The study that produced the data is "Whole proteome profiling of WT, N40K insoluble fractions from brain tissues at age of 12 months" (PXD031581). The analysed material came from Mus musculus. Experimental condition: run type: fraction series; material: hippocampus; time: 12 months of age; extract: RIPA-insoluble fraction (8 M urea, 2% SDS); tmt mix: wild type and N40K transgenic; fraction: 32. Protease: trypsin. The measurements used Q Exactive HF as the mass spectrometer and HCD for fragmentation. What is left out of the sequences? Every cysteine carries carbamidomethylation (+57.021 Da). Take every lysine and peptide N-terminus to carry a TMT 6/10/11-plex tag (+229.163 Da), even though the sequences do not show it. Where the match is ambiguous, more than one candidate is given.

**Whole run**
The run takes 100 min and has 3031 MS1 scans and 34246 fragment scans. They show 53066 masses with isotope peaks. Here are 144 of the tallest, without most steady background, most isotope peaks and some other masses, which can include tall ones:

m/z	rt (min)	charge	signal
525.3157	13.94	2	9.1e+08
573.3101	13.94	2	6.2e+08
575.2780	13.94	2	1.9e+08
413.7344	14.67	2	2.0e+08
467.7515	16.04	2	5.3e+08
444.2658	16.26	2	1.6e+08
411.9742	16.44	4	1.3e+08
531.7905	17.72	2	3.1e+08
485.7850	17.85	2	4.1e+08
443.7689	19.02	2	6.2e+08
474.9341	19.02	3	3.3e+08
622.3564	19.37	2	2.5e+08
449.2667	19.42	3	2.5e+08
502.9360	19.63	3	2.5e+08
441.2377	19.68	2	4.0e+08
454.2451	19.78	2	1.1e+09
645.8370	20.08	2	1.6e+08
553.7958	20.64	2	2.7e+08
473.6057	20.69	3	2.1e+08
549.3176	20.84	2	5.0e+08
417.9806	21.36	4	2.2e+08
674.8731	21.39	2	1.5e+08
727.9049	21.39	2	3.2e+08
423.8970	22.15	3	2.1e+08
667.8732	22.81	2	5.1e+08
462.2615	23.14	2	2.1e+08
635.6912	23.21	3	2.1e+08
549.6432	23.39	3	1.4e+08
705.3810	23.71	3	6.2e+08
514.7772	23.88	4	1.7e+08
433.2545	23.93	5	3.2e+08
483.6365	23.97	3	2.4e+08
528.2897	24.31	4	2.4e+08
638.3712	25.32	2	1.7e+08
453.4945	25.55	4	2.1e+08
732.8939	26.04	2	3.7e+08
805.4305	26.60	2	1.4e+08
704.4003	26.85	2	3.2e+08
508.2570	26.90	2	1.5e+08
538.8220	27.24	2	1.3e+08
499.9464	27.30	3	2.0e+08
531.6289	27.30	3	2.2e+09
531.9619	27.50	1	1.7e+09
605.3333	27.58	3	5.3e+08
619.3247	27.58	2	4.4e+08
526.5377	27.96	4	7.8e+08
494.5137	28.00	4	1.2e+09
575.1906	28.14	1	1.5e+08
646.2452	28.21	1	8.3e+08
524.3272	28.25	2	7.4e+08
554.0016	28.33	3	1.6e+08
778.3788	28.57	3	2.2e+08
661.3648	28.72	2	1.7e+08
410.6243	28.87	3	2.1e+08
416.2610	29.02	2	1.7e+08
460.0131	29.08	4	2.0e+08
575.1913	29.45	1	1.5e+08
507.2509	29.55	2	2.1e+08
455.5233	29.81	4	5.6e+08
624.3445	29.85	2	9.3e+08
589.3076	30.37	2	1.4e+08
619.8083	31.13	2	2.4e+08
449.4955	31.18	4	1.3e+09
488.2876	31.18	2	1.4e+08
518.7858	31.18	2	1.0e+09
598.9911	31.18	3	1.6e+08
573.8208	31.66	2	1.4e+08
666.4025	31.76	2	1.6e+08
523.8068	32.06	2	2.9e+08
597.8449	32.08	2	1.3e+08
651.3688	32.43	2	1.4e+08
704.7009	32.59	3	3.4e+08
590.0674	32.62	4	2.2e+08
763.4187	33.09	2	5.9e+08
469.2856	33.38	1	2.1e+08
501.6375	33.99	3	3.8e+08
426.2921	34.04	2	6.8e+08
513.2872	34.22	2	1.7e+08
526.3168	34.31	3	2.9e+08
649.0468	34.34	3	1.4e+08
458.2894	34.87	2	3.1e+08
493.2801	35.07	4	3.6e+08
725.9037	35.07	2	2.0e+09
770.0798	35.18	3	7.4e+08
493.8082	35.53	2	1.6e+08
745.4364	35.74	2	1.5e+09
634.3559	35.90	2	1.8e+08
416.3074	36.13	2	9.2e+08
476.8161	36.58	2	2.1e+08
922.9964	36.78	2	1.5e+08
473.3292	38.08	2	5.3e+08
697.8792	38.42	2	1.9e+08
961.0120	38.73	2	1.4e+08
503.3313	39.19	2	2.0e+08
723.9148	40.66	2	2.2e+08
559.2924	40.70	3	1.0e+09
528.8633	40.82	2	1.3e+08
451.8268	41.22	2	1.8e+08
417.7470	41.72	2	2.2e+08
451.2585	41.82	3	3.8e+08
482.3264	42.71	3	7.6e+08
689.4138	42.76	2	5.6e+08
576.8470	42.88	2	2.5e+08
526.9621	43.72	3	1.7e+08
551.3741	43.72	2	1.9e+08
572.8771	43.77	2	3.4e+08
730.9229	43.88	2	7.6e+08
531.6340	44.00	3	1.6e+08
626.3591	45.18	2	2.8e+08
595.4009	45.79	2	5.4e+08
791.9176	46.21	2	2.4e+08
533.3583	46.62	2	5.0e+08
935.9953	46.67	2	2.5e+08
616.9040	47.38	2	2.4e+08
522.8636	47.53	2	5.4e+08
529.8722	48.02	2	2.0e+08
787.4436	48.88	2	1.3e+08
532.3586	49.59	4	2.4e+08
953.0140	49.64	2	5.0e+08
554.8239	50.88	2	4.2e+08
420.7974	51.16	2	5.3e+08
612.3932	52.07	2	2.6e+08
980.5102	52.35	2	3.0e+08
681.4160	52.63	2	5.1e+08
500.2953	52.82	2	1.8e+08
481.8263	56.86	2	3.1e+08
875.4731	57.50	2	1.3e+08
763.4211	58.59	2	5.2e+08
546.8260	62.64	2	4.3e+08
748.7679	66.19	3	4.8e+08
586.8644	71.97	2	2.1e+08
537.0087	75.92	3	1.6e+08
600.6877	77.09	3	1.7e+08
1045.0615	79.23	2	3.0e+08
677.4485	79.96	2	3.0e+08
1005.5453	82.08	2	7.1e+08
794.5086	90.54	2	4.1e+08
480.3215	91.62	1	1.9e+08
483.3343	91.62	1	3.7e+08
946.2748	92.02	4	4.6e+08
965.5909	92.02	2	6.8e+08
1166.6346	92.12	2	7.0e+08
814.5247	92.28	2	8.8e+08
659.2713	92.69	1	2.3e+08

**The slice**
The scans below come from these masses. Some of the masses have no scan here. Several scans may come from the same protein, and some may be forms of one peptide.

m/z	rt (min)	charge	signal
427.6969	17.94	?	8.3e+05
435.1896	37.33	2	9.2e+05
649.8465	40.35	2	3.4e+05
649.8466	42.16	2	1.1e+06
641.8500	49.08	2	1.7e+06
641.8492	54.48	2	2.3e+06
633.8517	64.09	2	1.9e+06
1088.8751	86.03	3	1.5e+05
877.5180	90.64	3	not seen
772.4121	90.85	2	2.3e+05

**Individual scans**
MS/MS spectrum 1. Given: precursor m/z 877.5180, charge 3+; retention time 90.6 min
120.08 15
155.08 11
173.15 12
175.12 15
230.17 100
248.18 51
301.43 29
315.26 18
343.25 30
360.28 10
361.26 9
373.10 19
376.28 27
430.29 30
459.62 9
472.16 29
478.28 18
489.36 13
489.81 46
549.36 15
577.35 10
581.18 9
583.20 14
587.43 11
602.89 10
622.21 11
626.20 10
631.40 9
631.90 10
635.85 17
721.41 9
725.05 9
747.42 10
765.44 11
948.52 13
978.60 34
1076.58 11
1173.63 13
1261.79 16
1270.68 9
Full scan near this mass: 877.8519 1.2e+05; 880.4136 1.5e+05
Assignment: KLYDILGVPPGASENELK
Estimated confidence: 99%
Fragment ions: 376.28 -> y(1)+, 489.36 -> y(2)+, 948.52 -> y(6)+, 1076.58 -> y(8)+, 1173.63 -> y(9)+, 1270.68 -> y(10)+, 635.85 -> y(10)++, 587.43 -> b(1)+, 978.60 -> b(4)+, 489.81 -> b(4)++, 602.89 -> b(6)++, 1261.79 -> b(7)+, 631.40 -> b(7)++, 230.17 -> tag ion, 631.90 -> b(7)++ isotope

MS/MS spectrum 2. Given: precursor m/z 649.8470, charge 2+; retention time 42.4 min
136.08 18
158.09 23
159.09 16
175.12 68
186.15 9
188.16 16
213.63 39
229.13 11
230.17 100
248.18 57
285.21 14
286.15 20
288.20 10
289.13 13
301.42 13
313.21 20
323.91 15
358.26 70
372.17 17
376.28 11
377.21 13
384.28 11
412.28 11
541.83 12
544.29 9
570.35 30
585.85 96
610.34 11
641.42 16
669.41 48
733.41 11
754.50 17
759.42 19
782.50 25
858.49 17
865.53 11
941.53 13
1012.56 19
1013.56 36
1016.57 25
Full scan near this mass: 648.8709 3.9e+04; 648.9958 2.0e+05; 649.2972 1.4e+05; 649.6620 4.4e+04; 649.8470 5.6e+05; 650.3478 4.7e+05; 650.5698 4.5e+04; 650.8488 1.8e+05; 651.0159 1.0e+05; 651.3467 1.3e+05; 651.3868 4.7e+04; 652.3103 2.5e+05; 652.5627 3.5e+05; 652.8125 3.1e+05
Assignment: M[+15.9949]VGTVIM[+15.9949]MR
Estimated confidence: 80%
Could also be: M[+15.9949]VGTVIMM[+15.9949]R (10%)
Localization is not certain.
Fragment ions for the leading candidate: 175.12 -> y(1)+, 377.21 -> b(1)+, 733.41 -> b(5)+, 158.09 -> y(1)-NH3+, 289.13 -> y(2)-NH3+, 759.42 -> y(7)-CH4SO+, 858.49 -> y(8)-CH4SO+, 412.28 -> b(2)-CH4SO+, 570.35 -> b(4)-CH4SO+, 669.41 -> b(5)-CH4SO+, 782.50 -> b(6)-CH4SO+, 230.17 -> tag ion

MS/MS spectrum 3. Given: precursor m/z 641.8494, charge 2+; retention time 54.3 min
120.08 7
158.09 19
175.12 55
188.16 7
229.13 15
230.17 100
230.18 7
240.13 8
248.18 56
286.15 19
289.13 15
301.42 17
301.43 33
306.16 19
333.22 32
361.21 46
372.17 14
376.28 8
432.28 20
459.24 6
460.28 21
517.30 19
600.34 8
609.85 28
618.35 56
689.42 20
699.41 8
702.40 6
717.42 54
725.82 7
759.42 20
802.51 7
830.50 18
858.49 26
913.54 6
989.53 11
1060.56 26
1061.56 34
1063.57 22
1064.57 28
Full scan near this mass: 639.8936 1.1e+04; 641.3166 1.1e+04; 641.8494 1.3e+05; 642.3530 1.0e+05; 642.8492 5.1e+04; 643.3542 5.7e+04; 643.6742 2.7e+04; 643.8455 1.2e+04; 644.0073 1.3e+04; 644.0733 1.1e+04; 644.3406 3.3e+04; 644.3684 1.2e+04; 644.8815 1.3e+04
Assignment: MVGTVIM[+15.9949]MR
Estimated confidence: 98%
Fragment ions: 175.12 -> y(1)+, 306.16 -> y(2)+, 361.21 -> b(1)+, 460.28 -> b(2)+, 517.30 -> b(3)+, 618.35 -> b(4)+, 717.42 -> b(5)+, 830.50 -> b(6)+, 158.09 -> y(1)-NH3+, 289.13 -> y(2)-NH3+, 702.40 -> y(6)-CH4SO+, 759.42 -> y(7)-CH4SO+, 858.49 -> y(8)-CH4SO+, 600.34 -> b(4)-H2O+, 699.41 -> b(5)-H2O+, 913.54 -> b(7)-CH4SO+, 333.22 -> a(1)+, 432.28 -> a(2)+, 689.42 -> a(5)+, 802.51 -> a(6)+, 609.85 -> parent-CH4SO++, 230.17 -> tag ion

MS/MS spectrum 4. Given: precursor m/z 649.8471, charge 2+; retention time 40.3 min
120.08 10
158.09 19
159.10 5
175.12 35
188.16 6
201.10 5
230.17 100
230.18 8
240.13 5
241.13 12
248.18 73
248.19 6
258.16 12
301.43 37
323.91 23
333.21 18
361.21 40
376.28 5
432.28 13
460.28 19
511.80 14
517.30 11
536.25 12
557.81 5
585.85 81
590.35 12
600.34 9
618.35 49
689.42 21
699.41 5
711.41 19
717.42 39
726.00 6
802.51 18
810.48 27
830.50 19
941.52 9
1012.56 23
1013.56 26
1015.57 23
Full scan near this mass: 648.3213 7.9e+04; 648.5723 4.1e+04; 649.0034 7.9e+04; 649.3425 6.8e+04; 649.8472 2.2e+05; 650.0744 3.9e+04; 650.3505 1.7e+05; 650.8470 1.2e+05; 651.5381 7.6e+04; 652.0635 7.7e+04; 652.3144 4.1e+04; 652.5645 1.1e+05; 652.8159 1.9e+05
Relative to scan 3, this peptide measures about 16.00 Da heavier. Shared peaks include scan 3's b(1)+, b(2)+, b(3)+, b(4)+, b(5)+, b(6)+ and y(1)+.
Assignment: MVGTVIM[+15.9949]M[+15.9949]R
Estimated confidence: 99%
Fragment ions: 175.12 -> y(1)+, 361.21 -> b(1)+, 460.28 -> b(2)+, 517.30 -> b(3)+, 618.35 -> b(4)+, 717.42 -> b(5)+, 830.50 -> b(6)+, 158.09 -> y(1)-NH3+, 258.16 -> y(2)-CH4SO+, 600.34 -> b(4)-H2O+, 699.41 -> b(5)-H2O+, 333.21 -> a(1)+, 432.28 -> a(2)+, 590.35 -> a(4)+, 689.42 -> a(5)+, 802.51 -> a(6)+, 230.17 -> tag ion

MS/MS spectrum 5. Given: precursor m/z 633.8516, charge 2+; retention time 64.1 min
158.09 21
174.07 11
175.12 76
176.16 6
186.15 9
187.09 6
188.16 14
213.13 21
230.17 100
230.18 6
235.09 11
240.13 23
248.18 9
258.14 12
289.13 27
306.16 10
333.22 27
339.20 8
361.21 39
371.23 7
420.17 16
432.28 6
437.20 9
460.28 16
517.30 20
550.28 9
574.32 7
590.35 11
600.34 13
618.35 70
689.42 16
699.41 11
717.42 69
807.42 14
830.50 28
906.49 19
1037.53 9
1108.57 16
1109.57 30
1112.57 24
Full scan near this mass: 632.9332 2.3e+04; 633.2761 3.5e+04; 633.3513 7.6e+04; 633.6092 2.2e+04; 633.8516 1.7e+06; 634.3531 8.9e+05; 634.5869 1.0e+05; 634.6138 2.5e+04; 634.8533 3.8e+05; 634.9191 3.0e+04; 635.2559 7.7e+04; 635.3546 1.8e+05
Relative to scan 3, this peptide measures about 16.00 Da lighter. Shared peaks include that scan's b(1)+, b(2)+, b(3)+, b(4)+, b(5)+, b(6)+, y(1)+ and y(2)+.
Assignment: MVGTVIMMR
Estimated confidence: 99%
Fragment ions: 175.12 -> y(1)+, 306.16 -> y(2)+, 437.20 -> y(3)+, 550.28 -> y(4)+, 807.42 -> y(7)+, 906.49 -> y(8)+, 361.21 -> b(1)+, 460.28 -> b(2)+, 517.30 -> b(3)+, 618.35 -> b(4)+, 717.42 -> b(5)+, 830.50 -> b(6)+, 158.09 -> y(1)-NH3+, 289.13 -> y(2)-NH3+, 420.17 -> y(3)-NH3+, 600.34 -> b(4)-H2O+, 699.41 -> b(5)-H2O+, 333.22 -> a(1)+, 432.28 -> a(2)+, 590.35 -> a(4)+, 689.42 -> a(5)+, 240.13 -> internal VGT-H2O, 258.14 -> internal VGT, 371.23 -> internal GTVI, 230.17 -> tag ion

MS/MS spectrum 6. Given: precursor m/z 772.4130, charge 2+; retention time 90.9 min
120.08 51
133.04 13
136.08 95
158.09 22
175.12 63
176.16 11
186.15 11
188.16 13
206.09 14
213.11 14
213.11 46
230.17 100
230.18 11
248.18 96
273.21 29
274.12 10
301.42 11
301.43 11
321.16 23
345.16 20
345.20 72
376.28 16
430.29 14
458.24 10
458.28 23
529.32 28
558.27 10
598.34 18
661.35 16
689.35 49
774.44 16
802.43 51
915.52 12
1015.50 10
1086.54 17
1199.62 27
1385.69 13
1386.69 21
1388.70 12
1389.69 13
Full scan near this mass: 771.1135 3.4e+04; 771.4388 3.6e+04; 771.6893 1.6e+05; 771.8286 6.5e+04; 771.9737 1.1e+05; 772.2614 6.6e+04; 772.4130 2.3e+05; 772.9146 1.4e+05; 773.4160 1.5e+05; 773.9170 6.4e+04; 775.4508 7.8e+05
Assignment: DLACLIAGYYR
Estimated confidence: 99%
Fragment ions: 175.12 -> y(1)+, 558.27 -> y(4)+, 1015.50 -> y(8)+, 1086.54 -> y(9)+, 1199.62 -> y(10)+, 345.20 -> b(1)+, 458.28 -> b(2)+, 529.32 -> b(3)+, 689.35 -> b(4)+, 802.43 -> b(5)+, 915.52 -> b(6)+, 158.09 -> y(1)-NH3+, 321.16 -> y(2)-NH3+, 430.29 -> a(2)+, 661.35 -> a(4)+, 774.44 -> a(5)+, 274.12 -> internal CL, 345.16 -> internal LAC, 458.24 -> internal LACL, 133.04 -> immonium C(cam), 136.08 -> immonium Y, 230.17 -> tag ion

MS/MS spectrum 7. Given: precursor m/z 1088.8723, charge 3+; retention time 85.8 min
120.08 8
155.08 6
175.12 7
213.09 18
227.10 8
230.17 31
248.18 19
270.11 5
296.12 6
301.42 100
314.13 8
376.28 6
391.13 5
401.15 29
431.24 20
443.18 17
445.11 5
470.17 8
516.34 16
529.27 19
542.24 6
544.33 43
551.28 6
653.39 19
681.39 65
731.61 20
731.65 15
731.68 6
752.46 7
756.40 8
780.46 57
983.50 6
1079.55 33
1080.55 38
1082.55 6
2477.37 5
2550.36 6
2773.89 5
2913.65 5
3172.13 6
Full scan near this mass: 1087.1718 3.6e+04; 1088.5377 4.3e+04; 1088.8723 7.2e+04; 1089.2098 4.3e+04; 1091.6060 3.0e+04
Assignment: SNLHVPGMDSVPDTEVFEPPEVQPGAER isolated at M+2
Estimated confidence: 90%
Fragment ions: 175.12 -> y(1)+, 529.27 -> y(5)+, 756.40 -> y(7)+, 1079.55 -> y(10)+, 431.24 -> b(2)+, 544.33 -> b(3)+, 681.39 -> b(4)+, 780.46 -> b(5)+, 516.34 -> a(3)+, 653.39 -> a(4)+, 752.46 -> a(5)+, 296.12 -> internal PDT-H2O, 314.13 -> internal PDT, 391.13 -> internal GMDS, 401.15 -> internal PGMD, 443.18 -> internal PDTE, 542.24 -> internal PDTEV, 551.28 -> internal PPEVQ, 120.08 -> immonium F, 230.17 -> tag ion, 1080.55 -> y(10)+ isotope

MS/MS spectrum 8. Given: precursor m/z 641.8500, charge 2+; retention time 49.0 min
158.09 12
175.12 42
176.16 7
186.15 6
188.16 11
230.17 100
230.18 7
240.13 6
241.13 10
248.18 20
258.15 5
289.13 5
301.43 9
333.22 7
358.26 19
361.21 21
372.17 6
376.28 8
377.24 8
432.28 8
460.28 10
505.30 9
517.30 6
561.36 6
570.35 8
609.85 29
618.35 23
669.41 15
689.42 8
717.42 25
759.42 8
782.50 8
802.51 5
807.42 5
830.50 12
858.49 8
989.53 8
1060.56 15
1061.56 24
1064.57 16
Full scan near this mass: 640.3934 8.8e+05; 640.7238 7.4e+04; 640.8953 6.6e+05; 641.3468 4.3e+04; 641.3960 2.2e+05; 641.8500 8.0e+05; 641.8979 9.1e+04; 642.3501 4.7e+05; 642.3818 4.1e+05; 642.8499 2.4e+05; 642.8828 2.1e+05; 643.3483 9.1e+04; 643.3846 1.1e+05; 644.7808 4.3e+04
The same precursor as scan 3, but 5 min earlier. Shared peaks include that scan's b(1)+, b(2)+, b(3)+, b(4)+, b(5)+, b(6)+ and y(1)+.
Assignment: MVGTVIM[+15.9949]MR
Estimated confidence: 90%
Could also be: MVGTVIMM[+15.9949]R (10%)
Localization is not certain.
Fragment ions for the leading candidate: 175.12 -> y(1)+, 361.21 -> b(1)+, 460.28 -> b(2)+, 517.30 -> b(3)+, 618.35 -> b(4)+, 717.42 -> b(5)+, 830.50 -> b(6)+, 158.09 -> y(1)-NH3+, 289.13 -> y(2)-NH3+, 759.42 -> y(7)-CH4SO+, 858.49 -> y(8)-CH4SO+, 333.22 -> a(1)+, 432.28 -> a(2)+, 689.42 -> a(5)+, 802.51 -> a(6)+, 609.85 -> parent-CH4SO++, 240.13 -> internal VGT-H2O, 258.15 -> internal VGT, 230.17 -> tag ion

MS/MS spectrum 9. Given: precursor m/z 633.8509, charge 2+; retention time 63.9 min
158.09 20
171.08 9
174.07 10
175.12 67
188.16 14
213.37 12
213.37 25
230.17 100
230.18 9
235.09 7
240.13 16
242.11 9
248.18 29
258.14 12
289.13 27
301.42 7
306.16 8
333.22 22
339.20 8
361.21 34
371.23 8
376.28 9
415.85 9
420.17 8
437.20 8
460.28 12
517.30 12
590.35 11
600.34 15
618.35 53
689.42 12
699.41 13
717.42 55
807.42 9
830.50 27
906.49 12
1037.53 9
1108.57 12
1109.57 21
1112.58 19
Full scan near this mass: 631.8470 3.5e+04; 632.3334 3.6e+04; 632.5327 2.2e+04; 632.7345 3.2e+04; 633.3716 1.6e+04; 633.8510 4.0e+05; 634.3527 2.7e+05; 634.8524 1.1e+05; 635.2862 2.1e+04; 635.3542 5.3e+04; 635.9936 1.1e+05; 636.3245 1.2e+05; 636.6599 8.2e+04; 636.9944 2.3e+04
The same precursor as scan 5 and at about the same time. Shared peaks include scan 5's b(4)+, b(5)+, b(6)+, y(1)+, y(2)+, y(3)+, y(7)+ and y(8)+.
Assignment: MVGTVIMMR
Estimated confidence: 99%
Fragment ions: 175.12 -> y(1)+, 306.16 -> y(2)+, 437.20 -> y(3)+, 807.42 -> y(7)+, 906.49 -> y(8)+, 361.21 -> b(1)+, 460.28 -> b(2)+, 517.30 -> b(3)+, 618.35 -> b(4)+, 717.42 -> b(5)+, 830.50 -> b(6)+, 158.09 -> y(1)-NH3+, 289.13 -> y(2)-NH3+, 420.17 -> y(3)-NH3+, 600.34 -> b(4)-H2O+, 699.41 -> b(5)-H2O+, 333.22 -> a(1)+, 590.35 -> a(4)+, 689.42 -> a(5)+, 240.13 -> internal VGT-H2O, 258.14 -> internal VGT, 371.23 -> internal GTVI, 230.17 -> tag ion

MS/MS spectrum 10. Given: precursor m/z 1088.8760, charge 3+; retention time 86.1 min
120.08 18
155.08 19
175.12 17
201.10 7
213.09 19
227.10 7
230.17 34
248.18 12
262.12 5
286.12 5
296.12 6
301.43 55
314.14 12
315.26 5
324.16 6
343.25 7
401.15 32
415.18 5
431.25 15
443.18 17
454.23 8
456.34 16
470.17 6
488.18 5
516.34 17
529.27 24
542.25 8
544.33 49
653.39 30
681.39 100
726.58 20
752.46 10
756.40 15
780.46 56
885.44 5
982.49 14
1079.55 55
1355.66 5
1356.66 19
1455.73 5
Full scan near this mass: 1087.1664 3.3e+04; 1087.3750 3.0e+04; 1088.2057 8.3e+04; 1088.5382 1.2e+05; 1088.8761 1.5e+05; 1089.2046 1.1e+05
Assignment: SNLHVPGMDSVPDTEVFEPPEVQPGAER isolated at M+2
Estimated confidence: 90%
Fragment ions: 175.12 -> y(1)+, 529.27 -> y(5)+, 756.40 -> y(7)+, 885.44 -> y(8)+, 982.49 -> y(9)+, 1079.55 -> y(10)+, 1355.66 -> y(12)+, 431.25 -> b(2)+, 544.33 -> b(3)+, 681.39 -> b(4)+, 780.46 -> b(5)+, 516.34 -> a(3)+, 653.39 -> a(4)+, 752.46 -> a(5)+, 155.08 -> internal PG, 213.09 -> internal PD, 227.10 -> internal EP, 286.12 -> internal PGM, 296.12 -> internal PDT-H2O, 314.14 -> internal PDT, 324.16 -> internal EPP, 401.15 -> internal PGMD, 443.18 -> internal PDTE, 454.23 -> internal PEVQ, 488.18 -> internal PGMDS, 542.25 -> internal PDTEV, 120.08 -> immonium F, 230.17 -> tag ion, 1356.66 -> y(12)+ isotope

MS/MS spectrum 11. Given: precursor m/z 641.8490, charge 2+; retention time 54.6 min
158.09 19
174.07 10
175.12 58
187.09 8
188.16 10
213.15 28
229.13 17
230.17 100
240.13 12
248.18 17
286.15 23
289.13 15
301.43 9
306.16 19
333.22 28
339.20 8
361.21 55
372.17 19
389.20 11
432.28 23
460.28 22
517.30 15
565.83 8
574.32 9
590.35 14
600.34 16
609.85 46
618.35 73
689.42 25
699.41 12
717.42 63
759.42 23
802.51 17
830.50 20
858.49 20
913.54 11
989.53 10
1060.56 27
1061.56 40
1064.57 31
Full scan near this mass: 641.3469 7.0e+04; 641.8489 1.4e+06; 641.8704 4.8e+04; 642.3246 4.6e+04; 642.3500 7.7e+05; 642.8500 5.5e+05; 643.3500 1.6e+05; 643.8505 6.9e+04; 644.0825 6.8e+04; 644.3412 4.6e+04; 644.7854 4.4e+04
Same precursor as scan 3 and at about the same time. Recurring here: scan 3's b(1)+, b(2)+, b(3)+, b(4)+, b(5)+, b(6)+, y(1)+ and y(2)+.
Assignment: MVGTVIM[+15.9949]MR
Estimated confidence: 98%
Fragment ions: 175.12 -> y(1)+, 306.16 -> y(2)+, 361.21 -> b(1)+, 460.28 -> b(2)+, 517.30 -> b(3)+, 618.35 -> b(4)+, 717.42 -> b(5)+, 830.50 -> b(6)+, 158.09 -> y(1)-NH3+, 289.13 -> y(2)-NH3+, 389.20 -> y(3)-CH4SO+, 759.42 -> y(7)-CH4SO+, 858.49 -> y(8)-CH4SO+, 600.34 -> b(4)-H2O+, 699.41 -> b(5)-H2O+, 913.54 -> b(7)-CH4SO+, 333.22 -> a(1)+, 432.28 -> a(2)+, 590.35 -> a(4)+, 689.42 -> a(5)+, 802.51 -> a(6)+, 609.85 -> parent-CH4SO++, 230.17 -> tag ion

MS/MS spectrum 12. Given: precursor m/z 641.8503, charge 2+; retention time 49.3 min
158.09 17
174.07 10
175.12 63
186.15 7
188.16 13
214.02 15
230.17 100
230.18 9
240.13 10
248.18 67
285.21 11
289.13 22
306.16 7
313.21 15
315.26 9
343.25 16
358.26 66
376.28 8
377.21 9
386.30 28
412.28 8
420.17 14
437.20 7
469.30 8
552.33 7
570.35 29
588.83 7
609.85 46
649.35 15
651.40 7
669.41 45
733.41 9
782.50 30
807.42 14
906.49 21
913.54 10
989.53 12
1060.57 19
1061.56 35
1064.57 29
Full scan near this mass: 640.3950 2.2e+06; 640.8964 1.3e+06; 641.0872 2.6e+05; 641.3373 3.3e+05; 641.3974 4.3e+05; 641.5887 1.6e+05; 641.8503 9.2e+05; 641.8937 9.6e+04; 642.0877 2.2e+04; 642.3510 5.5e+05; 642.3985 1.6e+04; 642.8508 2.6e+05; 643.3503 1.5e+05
Against scan 5, the neutral mass is about 16.00 Da heavier. The peaks in common include scan 5's y(1)+, y(2)+, y(3)+, y(7)+ and y(8)+. Shifted by that mass: scan 5's b(1)+ to 377.21, b(5)+ to 733.41.
Assignment: M[+15.9949]VGTVIMMR
Estimated confidence: 99%
Fragment ions: 175.12 -> y(1)+, 306.16 -> y(2)+, 437.20 -> y(3)+, 649.35 -> y(5)+, 807.42 -> y(7)+, 906.49 -> y(8)+, 377.21 -> b(1)+, 733.41 -> b(5)+, 158.09 -> y(1)-NH3+, 289.13 -> y(2)-NH3+, 420.17 -> y(3)-NH3+, 412.28 -> b(2)-CH4SO+, 469.30 -> b(3)-CH4SO+, 570.35 -> b(4)-CH4SO+, 669.41 -> b(5)-CH4SO+, 782.50 -> b(6)-CH4SO+, 913.54 -> b(7)-CH4SO+, 609.85 -> parent-CH4SO++, 230.17 -> tag ion

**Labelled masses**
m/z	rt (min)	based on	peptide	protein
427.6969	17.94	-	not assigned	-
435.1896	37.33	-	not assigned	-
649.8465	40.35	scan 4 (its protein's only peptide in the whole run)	MVGTVIM[+15.9949]M[+15.9949]R	Hpcal4 (rests on one peptide)
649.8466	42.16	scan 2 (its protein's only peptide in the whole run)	M[+15.9949]VGTVIM[+15.9949]MR (site uncertain)	Hpcal4 (rests on one peptide)
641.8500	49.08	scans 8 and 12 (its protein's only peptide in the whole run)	M[+15.9949]VGTVIMMR	Hpcal4 (rests on one peptide)
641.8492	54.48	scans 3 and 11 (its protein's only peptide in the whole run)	MVGTVIM[+15.9949]MR	Hpcal4 (rests on one peptide)
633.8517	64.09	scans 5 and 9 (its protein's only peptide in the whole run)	MVGTVIMMR	Hpcal4 (rests on one peptide)
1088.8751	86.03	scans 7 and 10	SNLHVPGMDSVPDTEVFEPPEVQPGAER isolated at M+2	Pcdh10
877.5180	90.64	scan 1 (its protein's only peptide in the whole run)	KLYDILGVPPGASENELK	Dnaja2 (rests on one peptide)
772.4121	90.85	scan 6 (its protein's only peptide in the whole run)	DLACLIAGYYR	Frmpd1 (rests on one peptide)